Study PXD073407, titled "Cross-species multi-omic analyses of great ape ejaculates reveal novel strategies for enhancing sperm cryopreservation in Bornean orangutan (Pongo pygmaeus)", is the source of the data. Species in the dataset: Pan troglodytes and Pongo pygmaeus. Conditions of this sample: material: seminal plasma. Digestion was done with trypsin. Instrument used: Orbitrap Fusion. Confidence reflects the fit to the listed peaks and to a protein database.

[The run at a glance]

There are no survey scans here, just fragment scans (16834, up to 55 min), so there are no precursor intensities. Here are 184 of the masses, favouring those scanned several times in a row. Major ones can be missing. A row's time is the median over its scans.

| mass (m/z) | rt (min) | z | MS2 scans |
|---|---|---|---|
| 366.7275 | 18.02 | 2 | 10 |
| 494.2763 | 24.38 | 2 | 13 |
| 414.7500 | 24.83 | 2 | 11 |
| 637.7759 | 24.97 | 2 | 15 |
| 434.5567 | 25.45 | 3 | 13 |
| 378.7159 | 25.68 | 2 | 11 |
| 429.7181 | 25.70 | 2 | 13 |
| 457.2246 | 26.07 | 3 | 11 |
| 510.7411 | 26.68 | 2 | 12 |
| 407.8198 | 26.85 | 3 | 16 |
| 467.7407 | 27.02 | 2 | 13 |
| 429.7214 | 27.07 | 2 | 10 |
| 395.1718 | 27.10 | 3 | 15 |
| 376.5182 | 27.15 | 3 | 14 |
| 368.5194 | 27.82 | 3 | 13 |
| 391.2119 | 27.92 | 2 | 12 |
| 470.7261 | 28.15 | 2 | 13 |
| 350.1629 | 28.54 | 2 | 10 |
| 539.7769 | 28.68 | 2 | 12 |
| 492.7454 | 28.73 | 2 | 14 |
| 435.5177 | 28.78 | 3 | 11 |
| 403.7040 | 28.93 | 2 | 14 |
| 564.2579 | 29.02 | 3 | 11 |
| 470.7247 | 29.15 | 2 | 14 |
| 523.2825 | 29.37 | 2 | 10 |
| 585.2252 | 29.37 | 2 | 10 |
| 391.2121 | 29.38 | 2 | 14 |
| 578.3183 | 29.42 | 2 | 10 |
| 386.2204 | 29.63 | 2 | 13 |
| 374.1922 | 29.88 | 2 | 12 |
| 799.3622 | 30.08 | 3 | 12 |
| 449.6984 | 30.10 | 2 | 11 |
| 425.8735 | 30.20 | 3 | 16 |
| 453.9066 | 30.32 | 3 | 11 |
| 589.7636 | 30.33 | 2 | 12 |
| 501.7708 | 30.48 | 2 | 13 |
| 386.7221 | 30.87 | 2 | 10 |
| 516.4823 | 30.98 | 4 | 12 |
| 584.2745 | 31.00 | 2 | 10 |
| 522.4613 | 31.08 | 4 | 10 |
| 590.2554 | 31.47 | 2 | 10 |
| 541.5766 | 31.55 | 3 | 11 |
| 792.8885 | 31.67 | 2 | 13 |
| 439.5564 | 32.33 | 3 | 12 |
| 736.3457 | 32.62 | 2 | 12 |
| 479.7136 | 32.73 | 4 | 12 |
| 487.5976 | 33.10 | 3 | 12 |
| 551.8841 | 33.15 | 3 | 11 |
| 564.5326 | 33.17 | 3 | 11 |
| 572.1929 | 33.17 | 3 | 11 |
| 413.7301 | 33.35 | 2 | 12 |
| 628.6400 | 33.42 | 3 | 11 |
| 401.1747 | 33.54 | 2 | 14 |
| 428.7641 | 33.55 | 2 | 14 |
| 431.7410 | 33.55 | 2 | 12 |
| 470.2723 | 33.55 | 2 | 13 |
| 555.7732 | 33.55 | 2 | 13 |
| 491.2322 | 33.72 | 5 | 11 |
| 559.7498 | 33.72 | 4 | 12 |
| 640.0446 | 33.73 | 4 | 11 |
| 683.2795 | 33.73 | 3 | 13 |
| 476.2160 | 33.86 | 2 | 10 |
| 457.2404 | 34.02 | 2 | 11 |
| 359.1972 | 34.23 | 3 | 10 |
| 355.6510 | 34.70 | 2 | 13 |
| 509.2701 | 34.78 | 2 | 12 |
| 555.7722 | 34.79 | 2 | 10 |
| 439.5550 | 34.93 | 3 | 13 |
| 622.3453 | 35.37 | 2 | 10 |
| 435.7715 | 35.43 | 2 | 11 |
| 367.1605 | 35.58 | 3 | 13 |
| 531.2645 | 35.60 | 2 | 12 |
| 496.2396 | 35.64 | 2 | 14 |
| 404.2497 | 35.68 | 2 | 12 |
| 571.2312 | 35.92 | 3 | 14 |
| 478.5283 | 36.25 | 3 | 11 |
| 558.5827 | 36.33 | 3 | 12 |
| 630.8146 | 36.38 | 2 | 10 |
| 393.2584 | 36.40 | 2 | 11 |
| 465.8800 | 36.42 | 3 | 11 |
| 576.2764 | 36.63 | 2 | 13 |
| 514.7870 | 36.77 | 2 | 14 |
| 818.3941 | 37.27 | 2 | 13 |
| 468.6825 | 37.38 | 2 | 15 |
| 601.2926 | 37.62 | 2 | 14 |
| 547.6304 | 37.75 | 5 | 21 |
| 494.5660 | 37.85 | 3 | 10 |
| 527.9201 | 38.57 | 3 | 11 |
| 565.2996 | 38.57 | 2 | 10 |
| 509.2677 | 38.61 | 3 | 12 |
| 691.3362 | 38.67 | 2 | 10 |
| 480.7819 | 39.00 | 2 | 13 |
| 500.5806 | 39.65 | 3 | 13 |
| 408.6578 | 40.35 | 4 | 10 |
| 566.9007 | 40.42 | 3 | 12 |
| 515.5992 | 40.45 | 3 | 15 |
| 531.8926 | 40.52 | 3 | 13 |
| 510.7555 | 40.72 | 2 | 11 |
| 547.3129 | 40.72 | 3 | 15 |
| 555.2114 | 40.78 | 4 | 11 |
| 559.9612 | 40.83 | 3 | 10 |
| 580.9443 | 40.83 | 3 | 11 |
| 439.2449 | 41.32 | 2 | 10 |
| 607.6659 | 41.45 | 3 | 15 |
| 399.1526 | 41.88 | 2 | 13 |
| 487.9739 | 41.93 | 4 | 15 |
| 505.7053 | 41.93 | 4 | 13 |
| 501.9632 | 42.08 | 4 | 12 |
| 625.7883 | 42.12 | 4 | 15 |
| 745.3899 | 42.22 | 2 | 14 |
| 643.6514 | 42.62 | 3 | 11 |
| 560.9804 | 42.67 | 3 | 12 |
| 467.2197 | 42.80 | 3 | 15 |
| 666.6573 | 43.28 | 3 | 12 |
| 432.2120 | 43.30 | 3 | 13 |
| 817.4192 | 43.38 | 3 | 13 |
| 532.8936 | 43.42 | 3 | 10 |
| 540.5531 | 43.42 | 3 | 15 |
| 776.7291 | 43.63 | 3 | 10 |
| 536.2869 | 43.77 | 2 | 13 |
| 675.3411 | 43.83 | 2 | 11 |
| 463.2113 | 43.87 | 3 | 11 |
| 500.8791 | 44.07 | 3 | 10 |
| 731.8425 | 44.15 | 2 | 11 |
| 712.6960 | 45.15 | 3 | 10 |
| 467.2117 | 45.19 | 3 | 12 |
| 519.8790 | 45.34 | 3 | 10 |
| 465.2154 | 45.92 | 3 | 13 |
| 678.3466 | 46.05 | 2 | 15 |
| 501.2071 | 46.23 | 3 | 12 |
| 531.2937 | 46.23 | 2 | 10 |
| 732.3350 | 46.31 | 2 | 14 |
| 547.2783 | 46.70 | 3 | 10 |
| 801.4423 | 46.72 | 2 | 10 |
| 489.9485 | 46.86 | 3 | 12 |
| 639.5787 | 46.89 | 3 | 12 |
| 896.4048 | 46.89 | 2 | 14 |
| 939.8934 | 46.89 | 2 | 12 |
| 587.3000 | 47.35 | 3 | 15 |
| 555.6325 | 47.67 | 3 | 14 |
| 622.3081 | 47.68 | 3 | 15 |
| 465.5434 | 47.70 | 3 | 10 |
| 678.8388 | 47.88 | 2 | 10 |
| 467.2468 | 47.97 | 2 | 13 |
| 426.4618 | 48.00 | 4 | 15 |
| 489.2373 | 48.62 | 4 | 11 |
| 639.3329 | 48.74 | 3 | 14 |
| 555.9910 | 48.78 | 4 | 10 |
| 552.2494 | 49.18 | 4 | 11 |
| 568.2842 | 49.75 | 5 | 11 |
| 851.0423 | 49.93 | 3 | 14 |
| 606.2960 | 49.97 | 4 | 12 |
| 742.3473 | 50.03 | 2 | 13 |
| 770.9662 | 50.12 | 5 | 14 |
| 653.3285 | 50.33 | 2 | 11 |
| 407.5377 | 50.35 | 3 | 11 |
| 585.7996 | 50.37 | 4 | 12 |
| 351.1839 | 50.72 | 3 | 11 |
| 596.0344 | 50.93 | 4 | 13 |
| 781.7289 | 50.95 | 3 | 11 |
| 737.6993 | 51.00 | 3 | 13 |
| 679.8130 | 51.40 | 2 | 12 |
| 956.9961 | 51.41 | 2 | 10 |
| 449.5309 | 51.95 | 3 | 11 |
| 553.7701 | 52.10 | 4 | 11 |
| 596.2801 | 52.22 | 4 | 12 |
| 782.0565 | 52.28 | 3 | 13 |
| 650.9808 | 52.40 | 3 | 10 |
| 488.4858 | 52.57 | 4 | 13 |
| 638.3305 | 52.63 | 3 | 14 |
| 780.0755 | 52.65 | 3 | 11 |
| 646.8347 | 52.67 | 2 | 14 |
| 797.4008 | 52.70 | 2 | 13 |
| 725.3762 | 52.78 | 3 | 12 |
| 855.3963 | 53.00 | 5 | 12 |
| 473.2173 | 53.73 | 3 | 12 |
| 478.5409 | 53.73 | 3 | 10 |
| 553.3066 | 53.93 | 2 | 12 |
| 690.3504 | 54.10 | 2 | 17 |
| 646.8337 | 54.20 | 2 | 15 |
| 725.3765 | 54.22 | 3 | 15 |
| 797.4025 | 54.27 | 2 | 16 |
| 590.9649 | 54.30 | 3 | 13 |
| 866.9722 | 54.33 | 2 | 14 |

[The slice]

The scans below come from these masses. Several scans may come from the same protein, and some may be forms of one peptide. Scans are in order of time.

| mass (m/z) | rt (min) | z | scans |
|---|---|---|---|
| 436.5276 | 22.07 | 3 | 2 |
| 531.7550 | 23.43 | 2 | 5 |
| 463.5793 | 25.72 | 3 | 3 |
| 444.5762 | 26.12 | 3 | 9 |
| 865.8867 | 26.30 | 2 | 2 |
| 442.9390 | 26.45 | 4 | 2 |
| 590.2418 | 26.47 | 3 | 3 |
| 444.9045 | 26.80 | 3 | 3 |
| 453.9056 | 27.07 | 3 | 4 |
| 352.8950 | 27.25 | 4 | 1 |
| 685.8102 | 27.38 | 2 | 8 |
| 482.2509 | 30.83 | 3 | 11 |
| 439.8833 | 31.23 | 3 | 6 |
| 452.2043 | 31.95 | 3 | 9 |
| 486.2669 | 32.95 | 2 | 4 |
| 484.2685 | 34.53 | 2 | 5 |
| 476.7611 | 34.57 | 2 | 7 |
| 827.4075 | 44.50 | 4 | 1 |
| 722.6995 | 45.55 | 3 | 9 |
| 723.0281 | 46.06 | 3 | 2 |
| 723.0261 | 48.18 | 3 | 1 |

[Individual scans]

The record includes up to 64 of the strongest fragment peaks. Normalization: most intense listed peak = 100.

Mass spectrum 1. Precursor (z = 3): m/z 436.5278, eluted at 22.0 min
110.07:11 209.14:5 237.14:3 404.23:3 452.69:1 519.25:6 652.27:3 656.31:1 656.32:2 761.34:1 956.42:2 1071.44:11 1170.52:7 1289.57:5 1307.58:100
Peptide: HVDANDHDQTR (prob. 99%)
Source protein: Semenogelin I isoform a preproprotein (SEMG1, A4K2P2)
Labelled peaks: y3 at 404.23, y4 at 519.25, y5 at 656.31, y8 at 956.42, y9 at 1071.44, y10 at 1170.52, b2 at 237.14, b6 at 652.27, b8^2 at 452.69, a2 at 209.14, p at 1307.58, imm(H) at 110.07

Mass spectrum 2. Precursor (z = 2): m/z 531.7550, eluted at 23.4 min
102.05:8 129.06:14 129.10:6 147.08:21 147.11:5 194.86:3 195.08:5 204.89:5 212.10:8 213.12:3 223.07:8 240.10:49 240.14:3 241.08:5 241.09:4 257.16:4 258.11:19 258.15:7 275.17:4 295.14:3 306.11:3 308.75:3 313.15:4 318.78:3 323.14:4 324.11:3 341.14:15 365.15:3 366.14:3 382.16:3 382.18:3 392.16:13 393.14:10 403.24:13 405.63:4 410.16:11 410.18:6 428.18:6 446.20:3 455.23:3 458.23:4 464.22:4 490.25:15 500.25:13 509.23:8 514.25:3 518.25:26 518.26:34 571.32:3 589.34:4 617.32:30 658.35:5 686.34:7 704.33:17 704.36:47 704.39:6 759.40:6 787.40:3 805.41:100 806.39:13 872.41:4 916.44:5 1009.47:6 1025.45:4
Peptide: EQTSVS(fo)GAQK (prob. 90%)
Source protein: Semenogelin I isoform a preproprotein (SEMG1, A4K2P2)
Labelled peaks: y1 at 147.11, y2 at 275.17, y4 at 403.24, y5 at 518.26, y6 at 617.32, y7 at 704.36, y8 at 805.41, b2 at 258.11, y1-H2O at 129.10, y2-H2O at 257.16, y2-NH3 at 258.15, y5-H2O at 500.25, y7-H2O at 686.34, y8-H2O at 787.40, y9-NH3 at 916.44, y9-H2O^2 at 458.23, b2-H2O at 240.10, b2-NH3 at 241.08, b3-H2O at 341.14, b4-H2O at 428.18, a1 at 102.05

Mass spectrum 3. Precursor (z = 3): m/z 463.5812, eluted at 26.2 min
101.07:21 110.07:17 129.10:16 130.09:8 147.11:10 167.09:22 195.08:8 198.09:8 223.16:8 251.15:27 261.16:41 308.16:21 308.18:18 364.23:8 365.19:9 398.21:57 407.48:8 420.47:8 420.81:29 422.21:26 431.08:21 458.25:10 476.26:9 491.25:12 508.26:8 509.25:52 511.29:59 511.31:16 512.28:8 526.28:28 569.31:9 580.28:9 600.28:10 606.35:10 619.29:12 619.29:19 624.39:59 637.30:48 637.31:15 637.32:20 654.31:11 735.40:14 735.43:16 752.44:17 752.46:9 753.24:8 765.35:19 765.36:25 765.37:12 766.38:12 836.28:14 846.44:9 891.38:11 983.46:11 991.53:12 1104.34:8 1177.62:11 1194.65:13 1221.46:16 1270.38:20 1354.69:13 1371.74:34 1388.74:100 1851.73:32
Peptide: H(cam)LGGSQQLLHNK (prob. 60%); (cam)-HLGGSQQLLHNK (prob. 25%)
Source protein: Semenogelin I isoform a preproprotein (SEMG1, A4K2P2)
Labelled peaks under the best match: y1 at 147.11, y2 at 261.16, y3 at 398.21, y4 at 511.29, y5 at 624.39, y6 at 752.44, y11 at 1194.65, b3 at 365.19, b4 at 422.21, b5 at 509.25, b6 at 637.31, b7 at 765.36, b9 at 991.53, y1-NH3 at 130.09, y6-NH3 at 735.43, y11-NH3 at 1177.62, b6-H2O at 619.29, a1 at 167.09, p at 1388.74, imm(Q) at 101.07, imm(H) at 110.07

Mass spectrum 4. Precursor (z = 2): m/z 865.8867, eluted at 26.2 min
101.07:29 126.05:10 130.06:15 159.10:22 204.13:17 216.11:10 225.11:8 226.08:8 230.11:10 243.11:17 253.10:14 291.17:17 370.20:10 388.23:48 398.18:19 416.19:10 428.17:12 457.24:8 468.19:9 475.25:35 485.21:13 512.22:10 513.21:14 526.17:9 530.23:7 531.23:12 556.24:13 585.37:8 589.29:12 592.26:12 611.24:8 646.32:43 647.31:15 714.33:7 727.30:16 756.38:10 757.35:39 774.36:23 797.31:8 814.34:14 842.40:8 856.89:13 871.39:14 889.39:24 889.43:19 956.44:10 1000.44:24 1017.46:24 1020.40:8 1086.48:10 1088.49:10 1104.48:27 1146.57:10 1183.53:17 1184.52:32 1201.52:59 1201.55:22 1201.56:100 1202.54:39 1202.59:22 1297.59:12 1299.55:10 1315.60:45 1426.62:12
Peptide: WTQNPSQDQGNSPSGK (prob. 99%)
Source protein: Semenogelin I isoform a preproprotein (SEMG1, A4K2P2)
Labelled peaks: y2 at 204.13, y3 at 291.17, y4 at 388.23, y5 at 475.25, y6 at 589.29, y7 at 646.32, y8 at 774.36, y9 at 889.39, y10 at 1017.46, y11 at 1104.48, y12 at 1201.55, y13 at 1315.60, b3 at 416.19, b4 at 530.23, b6 at 714.33, y4-H2O at 370.20, y5-H2O at 457.24, y8-NH3 at 757.35, y9-H2O at 871.39, y10-NH3 at 1000.44, y11-H2O at 1086.48, y12-H2O at 1183.53, y12-NH3 at 1184.52, y13-H2O at 1297.59, y14-NH3 at 1426.62, b3-H2O at 398.18, b4-H2O at 512.22, b4-NH3 at 513.21, p-H2O^2 at 856.89, int. TQ at 230.11, int. QN at 243.11, int. PSQDQ at 556.24

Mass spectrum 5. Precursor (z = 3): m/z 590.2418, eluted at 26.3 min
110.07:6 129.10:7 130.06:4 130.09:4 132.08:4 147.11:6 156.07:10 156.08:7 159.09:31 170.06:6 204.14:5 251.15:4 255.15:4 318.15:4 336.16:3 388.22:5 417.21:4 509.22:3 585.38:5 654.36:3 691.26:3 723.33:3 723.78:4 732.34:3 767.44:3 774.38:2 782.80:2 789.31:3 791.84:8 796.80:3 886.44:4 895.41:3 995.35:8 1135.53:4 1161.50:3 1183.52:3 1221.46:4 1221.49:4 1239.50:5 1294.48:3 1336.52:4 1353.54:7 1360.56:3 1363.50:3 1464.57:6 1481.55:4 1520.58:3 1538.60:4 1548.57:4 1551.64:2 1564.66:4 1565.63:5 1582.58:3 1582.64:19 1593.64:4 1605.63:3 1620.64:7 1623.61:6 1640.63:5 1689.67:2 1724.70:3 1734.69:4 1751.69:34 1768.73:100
Compared with scan 4, the neutral mass is about 37.94 Da heavier. Recurring here: that scan's y2, y4 and y8. Shifted by that mass: that scan's y12 to 1239.50, y13 to 1353.54.
Peptide: WTQNPSQDQGNSPSGK + a potassium ion in place of a proton (+37.956 Da) (site open) (prob. 90%)
Source protein: Semenogelin I isoform a preproprotein (SEMG1, A4K2P2)
Labelled peaks: y1 at 147.11, y2 at 204.14, y4 at 388.22, y8 at 774.38, y12 at 1239.50, y13 at 1353.54, y15 at 1582.64, y15^2 at 791.84, b8 at 995.35, b11 at 1294.48, b14 at 1565.63, y1-NH3 at 130.09, y12-H2O at 1221.49, y13-NH3 at 1336.52, y14-NH3 at 1464.57, y15-H2O at 1564.66, b12-H2O at 1363.50, b14-NH3 at 1548.57, p at 1768.73, imm(W) at 159.09

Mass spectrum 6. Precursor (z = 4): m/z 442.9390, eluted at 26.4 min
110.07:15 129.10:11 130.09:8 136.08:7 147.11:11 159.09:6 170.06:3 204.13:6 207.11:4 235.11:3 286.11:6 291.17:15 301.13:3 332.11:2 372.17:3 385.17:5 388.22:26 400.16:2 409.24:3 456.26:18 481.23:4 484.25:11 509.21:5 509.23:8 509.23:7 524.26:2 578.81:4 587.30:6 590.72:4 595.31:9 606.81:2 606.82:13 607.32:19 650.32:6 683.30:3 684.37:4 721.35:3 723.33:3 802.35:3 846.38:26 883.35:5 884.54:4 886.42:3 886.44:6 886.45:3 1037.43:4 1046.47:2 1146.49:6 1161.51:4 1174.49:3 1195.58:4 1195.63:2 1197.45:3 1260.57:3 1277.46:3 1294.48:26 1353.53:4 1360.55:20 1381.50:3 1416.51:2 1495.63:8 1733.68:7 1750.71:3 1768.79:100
Peptide: WTQNPSQDQGNSPSGK with a potassium ion in place of a proton (+37.956 Da) (unlocalised) (prob. 40%); something unlisted (prob. 60%)
Source protein: Semenogelin I isoform a preproprotein (SEMG1, A4K2P2), if the peptide is right
Labelled peaks: y1 at 147.11, y2 at 204.13, y3 at 291.17, y4 at 388.22, y13 at 1353.53, b11 at 1294.48, b12 at 1381.50, y1-H2O at 129.10, y1-NH3 at 130.09, y10-H2O at 1037.43, b11-NH3 at 1277.46, imm(W) at 159.09

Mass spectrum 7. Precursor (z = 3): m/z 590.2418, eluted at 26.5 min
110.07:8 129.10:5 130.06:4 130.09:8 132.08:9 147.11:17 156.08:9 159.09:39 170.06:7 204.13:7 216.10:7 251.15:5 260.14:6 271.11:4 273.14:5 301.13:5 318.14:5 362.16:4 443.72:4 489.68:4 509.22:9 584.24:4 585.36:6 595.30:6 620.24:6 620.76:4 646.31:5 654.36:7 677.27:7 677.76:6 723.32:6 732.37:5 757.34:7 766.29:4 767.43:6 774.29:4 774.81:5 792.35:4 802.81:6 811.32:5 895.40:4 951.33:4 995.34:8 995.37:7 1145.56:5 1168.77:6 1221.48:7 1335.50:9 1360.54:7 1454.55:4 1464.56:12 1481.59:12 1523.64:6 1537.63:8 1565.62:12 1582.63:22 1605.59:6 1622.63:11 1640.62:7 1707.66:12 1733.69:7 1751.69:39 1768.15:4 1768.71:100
Same precursor as scan 5 and at about the same time. Shared peaks include that scan's b14, y1, y2 and y15.
Peptide: WTQNPSQDQGNSPSGK and a potassium ion in place of a proton (+37.956 Da), position not fixed by the fragments (prob. 90%)
Source protein: Semenogelin I isoform a preproprotein (SEMG1, A4K2P2)
Labelled peaks: y1 at 147.11, y2 at 204.13, y7 at 646.31, y12^2 at 620.24, y13^2 at 677.27, y14 at 1481.59, y15 at 1582.63, b8 at 995.37, b14 at 1565.62, b15 at 1622.63, y1-H2O at 129.10, y1-NH3 at 130.09, y8-NH3 at 757.34, y12-H2O at 1221.48, y14-NH3 at 1464.56, b15-NH3 at 1605.59, a2 at 260.14, p-H2O^3 at 584.24, imm(W) at 159.09

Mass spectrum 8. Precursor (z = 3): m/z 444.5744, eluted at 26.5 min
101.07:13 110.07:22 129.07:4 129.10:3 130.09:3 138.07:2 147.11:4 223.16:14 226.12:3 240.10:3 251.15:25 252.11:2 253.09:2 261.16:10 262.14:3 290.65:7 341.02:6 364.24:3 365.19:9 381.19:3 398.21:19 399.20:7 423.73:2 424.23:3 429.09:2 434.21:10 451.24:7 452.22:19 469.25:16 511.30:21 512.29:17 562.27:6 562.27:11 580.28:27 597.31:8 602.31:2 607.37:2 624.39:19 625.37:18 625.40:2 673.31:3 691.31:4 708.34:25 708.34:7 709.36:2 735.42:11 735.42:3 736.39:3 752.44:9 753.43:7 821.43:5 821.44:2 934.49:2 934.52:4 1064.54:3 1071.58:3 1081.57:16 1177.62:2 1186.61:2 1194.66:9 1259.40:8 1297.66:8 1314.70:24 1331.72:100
Peptide: HLGGSQQLLHNK (prob. 99%)
Source protein: Semenogelin I isoform a preproprotein (SEMG1, A4K2P2)
Labelled peaks: y1 at 147.11, y2 at 261.16, y3 at 398.21, y4 at 511.30, y5 at 624.39, y6 at 752.44, y10 at 1081.57, y11 at 1194.66, b2 at 251.15, b4 at 365.19, b5 at 452.22, b6 at 580.28, b6^2 at 290.65, b7 at 708.34, b8 at 821.43, b9 at 934.52, b10 at 1071.58, y1-H2O at 129.10, y1-NH3 at 130.09, y3-NH3 at 381.19, y6-NH3 at 735.42, y10-NH3 at 1064.54, b5-H2O at 434.21, b6-H2O at 562.27, b7-NH3 at 691.31, a2 at 223.16, p at 1331.72, int. HN at 252.11, int. LLH at 364.24, imm(Q) at 101.07, imm(H) at 110.07

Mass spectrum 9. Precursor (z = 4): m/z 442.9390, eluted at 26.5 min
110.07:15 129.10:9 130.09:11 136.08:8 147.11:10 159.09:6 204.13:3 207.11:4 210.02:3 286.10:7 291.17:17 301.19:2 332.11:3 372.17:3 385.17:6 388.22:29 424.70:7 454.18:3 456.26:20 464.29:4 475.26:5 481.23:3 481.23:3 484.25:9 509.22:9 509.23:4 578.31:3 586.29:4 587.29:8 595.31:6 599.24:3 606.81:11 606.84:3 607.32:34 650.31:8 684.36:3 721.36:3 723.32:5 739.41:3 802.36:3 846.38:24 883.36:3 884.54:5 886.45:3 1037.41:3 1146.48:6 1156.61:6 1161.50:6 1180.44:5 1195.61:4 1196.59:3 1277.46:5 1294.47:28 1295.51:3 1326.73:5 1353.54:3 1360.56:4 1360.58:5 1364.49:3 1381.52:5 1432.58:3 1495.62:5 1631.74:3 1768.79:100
Peptide: WTQNPSQDQGNSPSGK + a potassium ion in place of a proton (+37.956 Da) (site open) (prob. 40%); something unlisted (prob. 60%)
Source protein: Semenogelin I isoform a preproprotein (SEMG1, A4K2P2), if the peptide is right
Labelled peaks: y1 at 147.11, y2 at 204.13, y3 at 291.17, y4 at 388.22, y13 at 1353.54, b10 at 1180.44, b11 at 1294.47, b12 at 1381.52, y1-H2O at 129.10, y1-NH3 at 130.09, y10-H2O at 1037.41, b11-NH3 at 1277.46, b12-NH3 at 1364.49, imm(W) at 159.09

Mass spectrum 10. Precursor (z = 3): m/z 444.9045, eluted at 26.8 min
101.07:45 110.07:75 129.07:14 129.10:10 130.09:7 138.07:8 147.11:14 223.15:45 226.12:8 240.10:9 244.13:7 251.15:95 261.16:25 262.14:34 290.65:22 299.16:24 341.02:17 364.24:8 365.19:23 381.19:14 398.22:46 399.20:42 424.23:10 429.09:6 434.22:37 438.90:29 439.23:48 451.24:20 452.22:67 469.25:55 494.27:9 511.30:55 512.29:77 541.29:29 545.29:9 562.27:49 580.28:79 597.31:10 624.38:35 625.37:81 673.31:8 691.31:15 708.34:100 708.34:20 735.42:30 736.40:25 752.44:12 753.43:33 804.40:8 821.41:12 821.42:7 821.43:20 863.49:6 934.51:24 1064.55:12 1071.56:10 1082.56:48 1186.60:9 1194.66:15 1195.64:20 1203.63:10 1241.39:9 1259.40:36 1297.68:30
Peptide: HLGGSQQLLHNK selected as M+1 (prob. 55%); HLGGSQQLLHN(deam)K (prob. 35%)
Source protein: Semenogelin I isoform a preproprotein (SEMG1, A4K2P2)
Labelled peaks under the best match: y1 at 147.11, y2 at 261.16, y3 at 398.22, y4 at 511.30, y5 at 624.38, y6 at 752.44, y10^2 at 541.29, y11 at 1194.66, b2 at 251.15, b4 at 365.19, b5 at 452.22, b6 at 580.28, b6^2 at 290.65, b7 at 708.34, b8 at 821.42, b9 at 934.51, b10 at 1071.56, y1-H2O at 129.10, y1-NH3 at 130.09, y2-NH3 at 244.13, y3-NH3 at 381.19, y4-NH3 at 494.27, y6-NH3 at 735.42, y10-NH3 at 1064.55, b5-H2O at 434.22, b6-H2O at 562.27, b7-NH3 at 691.31, b8-NH3 at 804.40, a2 at 223.15, p-NH3^3 at 438.90, imm(Q) at 101.07, imm(H) at 110.07, p-NH3^3 iso1 at 439.23

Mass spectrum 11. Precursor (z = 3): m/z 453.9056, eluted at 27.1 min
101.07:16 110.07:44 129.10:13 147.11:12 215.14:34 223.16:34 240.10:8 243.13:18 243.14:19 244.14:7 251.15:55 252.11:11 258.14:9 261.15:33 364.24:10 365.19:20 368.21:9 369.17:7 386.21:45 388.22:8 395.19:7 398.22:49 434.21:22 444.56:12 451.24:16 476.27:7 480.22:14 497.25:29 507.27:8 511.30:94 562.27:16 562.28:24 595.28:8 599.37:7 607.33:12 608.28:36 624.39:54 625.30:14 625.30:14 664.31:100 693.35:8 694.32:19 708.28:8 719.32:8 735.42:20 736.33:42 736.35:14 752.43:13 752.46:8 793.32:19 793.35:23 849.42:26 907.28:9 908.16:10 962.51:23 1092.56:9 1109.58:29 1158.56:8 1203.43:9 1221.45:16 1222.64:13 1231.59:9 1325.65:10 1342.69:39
Against scan 8, this peptide measures about 27.99 Da heavier. Recurring here: that scan's b2, b4, y1, y2, y3, y4, y5 and y6. Moved by the same mass: that scan's b5 to 480.22, b6 to 608.28, b7 to 736.35, b8 to 849.42, b9 to 962.51.
Peptide: HLGGS(fo)QQLLHNK (prob. 90%)
Source protein: Semenogelin I isoform a preproprotein (SEMG1, A4K2P2)
Labelled peaks: y1 at 147.11, y2 at 261.15, y3 at 398.22, y4 at 511.30, y5 at 624.39, y6 at 752.43, y10 at 1109.58, y11 at 1222.64, b2 at 251.15, b4 at 365.19, b5 at 480.22, b6 at 608.28, b7 at 736.35, b8 at 849.42, b9 at 962.51, y6-NH3 at 735.42, y6-NH3^2 at 368.21, y10-NH3 at 1092.56, b7-NH3 at 719.32, a2 at 223.16, int. LLH at 364.24, imm(Q) at 101.07, imm(H) at 110.07

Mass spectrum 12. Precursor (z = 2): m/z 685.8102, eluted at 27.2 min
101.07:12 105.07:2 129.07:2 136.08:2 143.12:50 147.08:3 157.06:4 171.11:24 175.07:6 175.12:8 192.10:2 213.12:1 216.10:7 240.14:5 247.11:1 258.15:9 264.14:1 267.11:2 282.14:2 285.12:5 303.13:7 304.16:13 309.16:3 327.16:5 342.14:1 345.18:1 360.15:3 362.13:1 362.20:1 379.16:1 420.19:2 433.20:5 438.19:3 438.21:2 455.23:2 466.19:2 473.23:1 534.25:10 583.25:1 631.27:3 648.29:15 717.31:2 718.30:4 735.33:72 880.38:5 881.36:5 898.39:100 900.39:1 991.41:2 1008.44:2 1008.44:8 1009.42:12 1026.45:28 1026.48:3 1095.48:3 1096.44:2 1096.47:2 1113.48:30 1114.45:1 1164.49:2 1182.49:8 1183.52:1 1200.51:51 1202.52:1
Peptide: GISSQYSNTEER (prob. 99%)
Source protein: Semenogelin I isoform a preproprotein (SEMG1, A4K2P2)
Labelled peaks: y1 at 175.12, y2 at 304.16, y3 at 433.20, y4 at 534.25, y5 at 648.29, y6 at 735.33, y7 at 898.39, y8 at 1026.45, y9 at 1113.48, y10 at 1200.51, b2 at 171.11, b3 at 258.15, b4 at 345.18, b5 at 473.23, y5-NH3 at 631.27, y6-H2O at 717.31, y6-NH3 at 718.30, y7-H2O at 880.38, y7-NH3 at 881.36, y8-H2O at 1008.44, y8-NH3 at 1009.42, y9-H2O at 1095.48, y10-H2O at 1182.49, b3-H2O at 240.14, b4-H2O at 327.16, b5-H2O at 455.23, a2 at 143.12, int. SS-CO at 147.08, int. SS-H2O at 157.06, int. SS at 175.07, int. SQ at 216.10, int. SSQ-H2O at 285.12, int. SSQ at 303.13, int. SQY at 379.16, int. SSQY at 466.19, imm(Q) at 101.07, imm(Y) at 136.08

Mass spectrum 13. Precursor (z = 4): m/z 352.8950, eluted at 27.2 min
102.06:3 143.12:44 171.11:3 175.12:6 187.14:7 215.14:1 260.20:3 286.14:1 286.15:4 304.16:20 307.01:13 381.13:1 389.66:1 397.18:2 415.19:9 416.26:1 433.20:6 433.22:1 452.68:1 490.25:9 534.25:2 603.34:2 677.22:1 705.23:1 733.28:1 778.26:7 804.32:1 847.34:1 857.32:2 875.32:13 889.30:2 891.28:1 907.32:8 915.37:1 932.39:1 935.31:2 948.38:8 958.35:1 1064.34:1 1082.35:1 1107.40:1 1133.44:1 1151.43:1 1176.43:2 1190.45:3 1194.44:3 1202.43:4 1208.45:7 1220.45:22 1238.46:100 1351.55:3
Peptide: unassigned

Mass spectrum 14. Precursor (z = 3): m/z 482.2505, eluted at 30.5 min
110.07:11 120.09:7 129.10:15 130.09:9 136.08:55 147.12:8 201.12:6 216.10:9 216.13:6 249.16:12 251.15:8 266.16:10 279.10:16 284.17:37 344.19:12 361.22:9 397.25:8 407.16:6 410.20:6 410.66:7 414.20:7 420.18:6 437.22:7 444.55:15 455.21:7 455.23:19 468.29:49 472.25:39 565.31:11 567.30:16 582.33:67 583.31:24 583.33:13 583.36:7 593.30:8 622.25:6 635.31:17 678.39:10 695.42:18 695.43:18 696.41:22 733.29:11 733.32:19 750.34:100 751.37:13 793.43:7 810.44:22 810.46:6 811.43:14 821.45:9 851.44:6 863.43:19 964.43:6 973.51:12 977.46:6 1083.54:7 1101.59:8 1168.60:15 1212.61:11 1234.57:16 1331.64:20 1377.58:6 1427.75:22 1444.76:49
Peptide: KSQQYDLNALHK (prob. 99%)
Source protein: Semenogelin I isoform a preproprotein (SEMG1, A4K2P2)
Labelled peaks: y2 at 284.17, y4 at 468.29, y5 at 582.33, y6 at 695.42, y7 at 810.44, y8 at 973.51, y9 at 1101.59, b2 at 216.13, b3 at 344.19, b4 at 472.25, b5 at 635.31, b6 at 750.34, b7 at 863.43, b8 at 977.46, y1-H2O at 129.10, y1-NH3 at 130.09, y2-H2O at 266.16, y5-NH3 at 565.31, y6-NH3 at 678.39, y7-NH3 at 793.43, y9-H2O at 1083.54, y10-NH3 at 1212.61, b4-NH3 at 455.23, b6-NH3 at 733.32, p at 1444.76, int. SQ at 216.10, int. LH at 251.15, int. YD at 279.10, int. QYD at 407.16, int. DLNA at 414.20, imm(H) at 110.07, imm(Y) at 136.08

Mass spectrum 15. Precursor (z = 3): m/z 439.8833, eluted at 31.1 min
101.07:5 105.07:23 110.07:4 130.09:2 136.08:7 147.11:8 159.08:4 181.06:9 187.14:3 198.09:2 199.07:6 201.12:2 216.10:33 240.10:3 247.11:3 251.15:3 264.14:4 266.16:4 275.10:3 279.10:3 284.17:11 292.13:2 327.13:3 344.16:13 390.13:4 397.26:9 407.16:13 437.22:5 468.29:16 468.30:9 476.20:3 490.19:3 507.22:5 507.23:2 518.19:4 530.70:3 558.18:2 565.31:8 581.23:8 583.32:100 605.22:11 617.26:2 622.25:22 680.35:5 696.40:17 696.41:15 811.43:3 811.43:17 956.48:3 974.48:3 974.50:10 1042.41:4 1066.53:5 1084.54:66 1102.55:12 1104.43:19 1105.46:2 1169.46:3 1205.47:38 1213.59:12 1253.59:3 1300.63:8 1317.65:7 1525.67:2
Compared with scan 14, this peptide measures about 127.10 Da lighter. Recurring here: scan 14's y2 and y4. Moved by the same mass: that scan's y9 to 974.50 (y8 here).
Peptide: SQQYDLN(deam)ALHK (prob. 99%)
Source protein: Semenogelin I isoform a preproprotein (SEMG1, A4K2P2)
Labelled peaks: y1 at 147.11, y2 at 284.17, y3 at 397.26, y4 at 468.29, y5 at 583.32, y6 at 696.40, y7 at 811.43, y8 at 974.50, y9 at 1102.55, b2 at 216.10, b3 at 344.16, b4 at 507.22, b5 at 622.25, y1-NH3 at 130.09, y2-H2O at 266.16, y8-H2O at 956.48, y9-H2O at 1084.54, y10-NH3 at 1213.59, b2-H2O at 198.09, b2-NH3 at 199.07, b3-NH3 at 327.13, b4-NH3 at 490.19, b5-NH3 at 605.22, p at 1317.65, int. LH at 251.15, int. QY-CO at 264.14, int. YD at 279.10, int. QY at 292.13, int. QYD at 407.16, imm(Q) at 101.07, imm(H) at 110.07, imm(Y) at 136.08

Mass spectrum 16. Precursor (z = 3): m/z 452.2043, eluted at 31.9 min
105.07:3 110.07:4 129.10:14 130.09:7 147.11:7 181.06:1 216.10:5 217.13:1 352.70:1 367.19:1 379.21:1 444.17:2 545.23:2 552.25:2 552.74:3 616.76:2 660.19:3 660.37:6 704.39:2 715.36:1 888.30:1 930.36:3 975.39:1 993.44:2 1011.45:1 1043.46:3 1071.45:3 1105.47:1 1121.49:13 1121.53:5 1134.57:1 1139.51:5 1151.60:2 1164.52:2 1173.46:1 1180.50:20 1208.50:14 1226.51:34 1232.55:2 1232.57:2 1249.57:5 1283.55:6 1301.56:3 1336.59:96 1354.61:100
Compared with scan 15, the neutral mass is about 36.96 Da heavier. Shared peaks include scan 15's b2 and y1. Moved by the same mass: that scan's y8 to 1011.45, y9 to 1139.51.
Peptide: SQQYDLNALHK and a potassium ion in place of a proton (+37.956 Da), position not fixed by the fragments (prob. 90%)
Source protein: Semenogelin I isoform a preproprotein (SEMG1, A4K2P2)
Labelled peaks: y1 at 147.11, y8 at 1011.45, y9 at 1139.51, b2 at 216.10, b5 at 660.19, b9 at 1071.45, b10 at 1208.50, y1-H2O at 129.10, y1-NH3 at 130.09, y8-H2O at 993.44, y9-H2O at 1121.53, y10-H2O at 1249.57, a9 at 1043.46, a10 at 1180.50, p at 1354.61, imm(H) at 110.07

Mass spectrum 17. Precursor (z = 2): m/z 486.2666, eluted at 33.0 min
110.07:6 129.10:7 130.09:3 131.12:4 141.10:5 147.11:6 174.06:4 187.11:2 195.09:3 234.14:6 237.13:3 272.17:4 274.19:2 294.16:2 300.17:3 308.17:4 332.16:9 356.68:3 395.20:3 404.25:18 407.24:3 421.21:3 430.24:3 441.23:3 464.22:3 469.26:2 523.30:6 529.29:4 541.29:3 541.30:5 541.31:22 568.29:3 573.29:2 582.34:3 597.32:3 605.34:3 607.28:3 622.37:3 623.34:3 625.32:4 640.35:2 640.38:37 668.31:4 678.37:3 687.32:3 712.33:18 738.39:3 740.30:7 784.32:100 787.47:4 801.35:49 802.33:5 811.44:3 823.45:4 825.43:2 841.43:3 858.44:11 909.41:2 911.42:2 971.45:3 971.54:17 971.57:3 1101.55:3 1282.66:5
Peptide: LW(diox)VHGLSK (prob. 90%)
Source protein: Semenogelin I isoform a preproprotein (SEMG1, A4K2P2)
Labelled peaks: y1 at 147.11, y2 at 234.14, y4 at 404.25, y5 at 541.31, y6 at 640.38, y7 at 858.44, b2 at 332.16, b4 at 568.29, b6 at 738.39, b7 at 825.43, y1-H2O at 129.10, y5-H2O at 523.30, y6-H2O at 622.37, y6-NH3 at 623.34, y7-NH3 at 841.43, y7-NH3^2 at 421.21, p at 971.54, int. VHG at 294.16, int. HGL at 308.17, int. HGLS at 395.20, int. VHGL at 407.24, imm(H) at 110.07

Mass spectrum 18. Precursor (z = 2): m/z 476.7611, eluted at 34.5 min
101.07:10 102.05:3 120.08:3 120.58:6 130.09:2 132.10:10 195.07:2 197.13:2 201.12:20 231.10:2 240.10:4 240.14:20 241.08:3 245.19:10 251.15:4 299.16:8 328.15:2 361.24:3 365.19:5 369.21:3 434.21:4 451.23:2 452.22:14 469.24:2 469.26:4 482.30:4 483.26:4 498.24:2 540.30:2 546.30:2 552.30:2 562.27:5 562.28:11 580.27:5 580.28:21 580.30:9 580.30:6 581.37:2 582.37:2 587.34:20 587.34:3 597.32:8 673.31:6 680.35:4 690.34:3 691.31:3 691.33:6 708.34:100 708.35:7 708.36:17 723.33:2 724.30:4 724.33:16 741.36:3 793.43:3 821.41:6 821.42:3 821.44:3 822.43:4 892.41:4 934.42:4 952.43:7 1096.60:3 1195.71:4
Relative to scan 8, the neutral mass is about 379.19 Da lighter. The peaks in common include that scan's b2, b4, b5, b6, b7 and b8. Shifted by that mass: scan 8's y4 to 132.10 (y1 here), y5 to 245.19 (y2 here).
Peptide: HLGGSQQLL (prob. 99%)
Source protein: Semenogelin I isoform a preproprotein (SEMG1, A4K2P2)
Labelled peaks: y1 at 132.10, y2 at 245.19, b2 at 251.15, b4 at 365.19, b5 at 452.22, b6 at 580.28, b7 at 708.34, b8 at 821.42, b5-H2O at 434.21, b6-H2O at 562.27, b7-H2O at 690.34, b7-NH3 at 691.31, a7 at 680.35, imm(Q) at 101.07

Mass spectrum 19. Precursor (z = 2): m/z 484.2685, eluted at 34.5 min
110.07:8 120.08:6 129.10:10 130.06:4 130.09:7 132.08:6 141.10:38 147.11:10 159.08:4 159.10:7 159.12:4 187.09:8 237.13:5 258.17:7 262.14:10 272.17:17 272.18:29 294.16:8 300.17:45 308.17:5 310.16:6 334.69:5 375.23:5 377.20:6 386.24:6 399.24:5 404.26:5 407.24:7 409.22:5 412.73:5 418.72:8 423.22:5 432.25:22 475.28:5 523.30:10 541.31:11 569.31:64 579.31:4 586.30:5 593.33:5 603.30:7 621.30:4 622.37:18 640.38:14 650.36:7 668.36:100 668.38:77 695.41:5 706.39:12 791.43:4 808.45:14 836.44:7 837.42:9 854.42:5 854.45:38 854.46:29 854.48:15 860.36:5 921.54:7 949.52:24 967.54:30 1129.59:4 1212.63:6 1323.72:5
Peptide: LWVHGLS(fo)K (prob. 90%)
Source protein: Semenogelin I isoform a preproprotein (SEMG1, A4K2P2)
Labelled peaks: y1 at 147.11, y2 at 262.14, y3 at 375.23, y4 at 432.25, y5 at 569.31, y6 at 668.38, y6^2 at 334.69, y7 at 854.45, b2 at 300.17, b3 at 399.24, b5 at 593.33, y1-H2O at 129.10, y1-NH3 at 130.09, y6-H2O at 650.36, y7-H2O at 836.44, y7-NH3 at 837.42, y7-H2O^2 at 418.72, a2 at 272.18, p at 967.54, int. VH at 237.13, int. VHG at 294.16, imm(H) at 110.07

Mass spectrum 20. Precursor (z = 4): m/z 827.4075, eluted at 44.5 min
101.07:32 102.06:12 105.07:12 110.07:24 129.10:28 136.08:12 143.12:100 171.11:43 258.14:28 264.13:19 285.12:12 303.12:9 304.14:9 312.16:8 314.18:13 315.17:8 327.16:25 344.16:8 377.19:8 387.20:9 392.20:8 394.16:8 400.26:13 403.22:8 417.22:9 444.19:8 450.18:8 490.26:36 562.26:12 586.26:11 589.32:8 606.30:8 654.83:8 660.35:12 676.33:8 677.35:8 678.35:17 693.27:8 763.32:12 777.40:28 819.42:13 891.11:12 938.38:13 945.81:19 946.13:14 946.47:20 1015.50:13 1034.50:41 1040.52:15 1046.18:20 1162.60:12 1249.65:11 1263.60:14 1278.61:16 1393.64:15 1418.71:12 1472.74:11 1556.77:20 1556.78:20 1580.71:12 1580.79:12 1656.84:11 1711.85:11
Peptide: GISSQYSNTEERLWVHGLSKEQTSVSGAQK (prob. 90%)
Source protein: Semenogelin I isoform a preproprotein (SEMG1, A4K2P2)
Labelled peaks: y4 at 403.22, y5 at 490.26, y6 at 589.32, y8 at 777.40, y10 at 1034.50, y11 at 1162.60, y12 at 1249.65, y12^3 at 417.22, y15 at 1556.78, y24^3 at 891.11, y28^3 at 1046.18, b2 at 171.11, b3 at 258.14, b29^2 at 1580.79, y1-H2O at 129.10, y16-H2O^2 at 819.42, y26-H2O^2 at 1472.74, b4-H2O at 327.16, a2 at 143.12, int. SGAQ at 344.16, imm(H) at 110.07, imm(Y) at 136.08

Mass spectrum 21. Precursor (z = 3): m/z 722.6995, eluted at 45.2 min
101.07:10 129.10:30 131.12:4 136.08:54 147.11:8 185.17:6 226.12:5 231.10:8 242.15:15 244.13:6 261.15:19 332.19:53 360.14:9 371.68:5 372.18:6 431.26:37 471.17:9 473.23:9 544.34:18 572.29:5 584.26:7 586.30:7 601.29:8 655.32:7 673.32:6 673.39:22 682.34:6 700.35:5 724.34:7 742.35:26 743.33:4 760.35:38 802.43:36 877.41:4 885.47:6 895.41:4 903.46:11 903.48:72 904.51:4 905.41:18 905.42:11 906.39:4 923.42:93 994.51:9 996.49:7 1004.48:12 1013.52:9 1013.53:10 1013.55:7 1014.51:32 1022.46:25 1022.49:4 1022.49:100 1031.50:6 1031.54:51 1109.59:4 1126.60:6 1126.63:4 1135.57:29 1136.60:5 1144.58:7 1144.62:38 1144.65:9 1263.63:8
Peptide: KQGGSQSSYVLQTEELVANK (prob. 99%)
Source protein: Semenogelin I isoform a preproprotein (SEMG1, A4K2P2)
Labelled peaks: y1 at 147.11, y2 at 261.15, y3 at 332.19, y4 at 431.26, y5 at 544.34, y6 at 673.39, y7 at 802.43, y8 at 903.48, y9 at 1031.54, y10 at 1144.62, b6 at 586.30, b7 at 673.32, b8 at 760.35, b9 at 923.42, b10 at 1022.49, b11 at 1135.57, b12 at 1263.63, y1-H2O at 129.10, y2-NH3 at 244.13, y8-H2O at 885.47, y9-H2O at 1013.53, y9-NH3 at 1014.51, y10-H2O at 1126.60, b7-H2O at 655.32, b8-H2O at 742.35, b8-NH3 at 743.33, b8-H2O^2 at 371.68, b9-H2O at 905.41, b9-NH3 at 906.39, b10-H2O at 1004.48, int. TE at 231.10, int. LQ at 242.15, int. TEE at 360.14, int. EEL at 372.18, int. TEEL at 473.23, imm(Q) at 101.07, imm(Y) at 136.08

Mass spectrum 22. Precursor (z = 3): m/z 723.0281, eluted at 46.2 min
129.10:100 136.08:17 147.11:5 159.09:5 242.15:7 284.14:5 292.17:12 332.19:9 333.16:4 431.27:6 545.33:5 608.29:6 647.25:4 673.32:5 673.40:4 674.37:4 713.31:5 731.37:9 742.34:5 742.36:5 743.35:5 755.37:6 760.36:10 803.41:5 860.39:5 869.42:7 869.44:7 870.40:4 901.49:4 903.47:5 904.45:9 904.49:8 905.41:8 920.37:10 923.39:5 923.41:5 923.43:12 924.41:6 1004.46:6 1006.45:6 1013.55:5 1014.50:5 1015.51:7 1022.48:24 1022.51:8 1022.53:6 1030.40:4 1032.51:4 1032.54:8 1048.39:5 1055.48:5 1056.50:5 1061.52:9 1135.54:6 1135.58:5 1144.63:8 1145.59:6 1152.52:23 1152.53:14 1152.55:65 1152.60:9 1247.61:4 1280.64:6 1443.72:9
Against scan 21, the neutral mass is about 0.99 Da heavier. Recurring here: scan 21's b7, b8, b9, b10, b11 and y1. Moved by the same mass: scan 21's y5 to 545.33, y6 to 674.37, y7 to 803.41, y8 to 904.45, y9 to 1032.51.
Peptide: KQGGSQSSYVLQTEELVAN(deam)K (prob. 60%); something unlisted (prob. 40%)
Source protein: Semenogelin I isoform a preproprotein (SEMG1, A4K2P2), if the peptide is right
Labelled peaks: y1 at 147.11, y5 at 545.33, y6 at 674.37, y7 at 803.41, y8 at 904.45, y9 at 1032.51, y10 at 1145.59, b7 at 673.32, b8 at 760.36, b9 at 923.43, b10 at 1022.48, b11 at 1135.58, y1-H2O at 129.10, y9-H2O at 1014.50, b8-H2O at 742.34, b9-H2O at 905.41, b10-H2O at 1004.46, imm(Y) at 136.08

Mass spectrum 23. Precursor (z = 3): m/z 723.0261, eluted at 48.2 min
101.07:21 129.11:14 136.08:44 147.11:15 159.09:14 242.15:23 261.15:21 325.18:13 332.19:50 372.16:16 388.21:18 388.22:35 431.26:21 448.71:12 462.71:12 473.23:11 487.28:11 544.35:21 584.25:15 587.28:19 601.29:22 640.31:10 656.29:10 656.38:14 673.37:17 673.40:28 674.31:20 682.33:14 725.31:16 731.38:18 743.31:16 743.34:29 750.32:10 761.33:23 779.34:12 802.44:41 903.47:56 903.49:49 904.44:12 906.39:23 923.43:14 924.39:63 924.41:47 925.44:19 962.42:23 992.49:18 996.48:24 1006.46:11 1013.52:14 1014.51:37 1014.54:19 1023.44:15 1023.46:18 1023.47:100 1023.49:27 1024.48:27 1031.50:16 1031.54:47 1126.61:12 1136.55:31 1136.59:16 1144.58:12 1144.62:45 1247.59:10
Peptide: KQ(deam)GGSQSSYVLQTEELVANK (prob. 50%); KQGGSQ(deam)SSYVLQTEELVANK (prob. 45%)
Source protein: Semenogelin I isoform a preproprotein (SEMG1, A4K2P2)
Labelled peaks under the best match: y1 at 147.11, y2 at 261.15, y3 at 332.19, y4 at 431.26, y5 at 544.35, y7 at 802.44, y8 at 903.47, y9 at 1031.54, y10 at 1144.62, b6 at 587.28, b7 at 674.31, b8 at 761.33, b9 at 924.41, b9^2 at 462.71, b10 at 1023.47, b11 at 1136.55, y9-H2O at 1013.52, y9-NH3 at 1014.51, y10-H2O at 1126.61, b7-H2O at 656.29, b8-H2O at 743.34, b8-H2O^2 at 372.16, b9-H2O at 906.39, b10-NH3 at 1006.46, b12-NH3 at 1247.59, int. LQ at 242.15, imm(Q) at 101.07, imm(Y) at 136.08

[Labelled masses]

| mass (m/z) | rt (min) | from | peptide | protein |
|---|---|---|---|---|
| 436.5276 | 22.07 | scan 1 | HVDANDHDQTR | SEMG1 |
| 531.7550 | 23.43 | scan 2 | EQTSVS(fo)GAQK | SEMG1 |
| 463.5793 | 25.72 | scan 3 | H(cam)LGGSQQLLHNK (site uncertain) | SEMG1 |
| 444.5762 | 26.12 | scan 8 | HLGGSQQLLHNK | SEMG1 |
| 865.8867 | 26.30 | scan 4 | WTQNPSQDQGNSPSGK | SEMG1 |
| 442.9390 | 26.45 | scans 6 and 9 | WTQNPSQDQGNSPSGK + a potassium ion in place of a proton (+37.956 Da) (site open) (only a guess) | SEMG1, if the peptide is right |
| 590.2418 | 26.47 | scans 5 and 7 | WTQNPSQDQGNSPSGK plus a potassium ion in place of a proton (+37.956 Da), site not determined | SEMG1 |
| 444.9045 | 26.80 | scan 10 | HLGGSQQLLHNK selected as M+1 (uncertain) | SEMG1 |
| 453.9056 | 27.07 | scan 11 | HLGGS(fo)QQLLHNK | SEMG1 |
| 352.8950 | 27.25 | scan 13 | no label | - |
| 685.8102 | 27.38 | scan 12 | GISSQYSNTEER | SEMG1 |
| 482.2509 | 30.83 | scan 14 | KSQQYDLNALHK | SEMG1 |
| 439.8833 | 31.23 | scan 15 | SQQYDLN(deam)ALHK | SEMG1 |
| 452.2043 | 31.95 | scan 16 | SQQYDLNALHK + a potassium ion in place of a proton (+37.956 Da) (site open) | SEMG1 |
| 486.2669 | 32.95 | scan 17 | LW(diox)VHGLSK | SEMG1 |
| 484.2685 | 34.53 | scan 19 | LWVHGLS(fo)K | SEMG1 |
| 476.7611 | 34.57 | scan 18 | HLGGSQQLL | SEMG1 |
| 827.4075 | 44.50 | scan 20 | GISSQYSNTEERLWVHGLSKEQTSVSGAQK | SEMG1 |
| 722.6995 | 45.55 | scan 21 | KQGGSQSSYVLQTEELVANK | SEMG1 |
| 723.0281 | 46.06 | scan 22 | KQGGSQSSYVLQTEELVAN(deam)K (uncertain) | SEMG1, if the peptide is right |
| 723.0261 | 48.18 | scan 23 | KQ(deam)GGSQSSYVLQTEELVANK (site uncertain) | SEMG1 |

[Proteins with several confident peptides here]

- Scans 1, 2, 3, 4, 5, 7, 8, 10, 11, 12, 14, 15, 16, 17, 18, 19, 20, 21 and 23: 11 peptides of Semenogelin I isoform a preproprotein (SEMG1, A4K2P2). These scans cover residues 70-92, 99-110, 138-183 and 186-205 of its 702 residues. Scans 6, 9 and 22 may belong here too.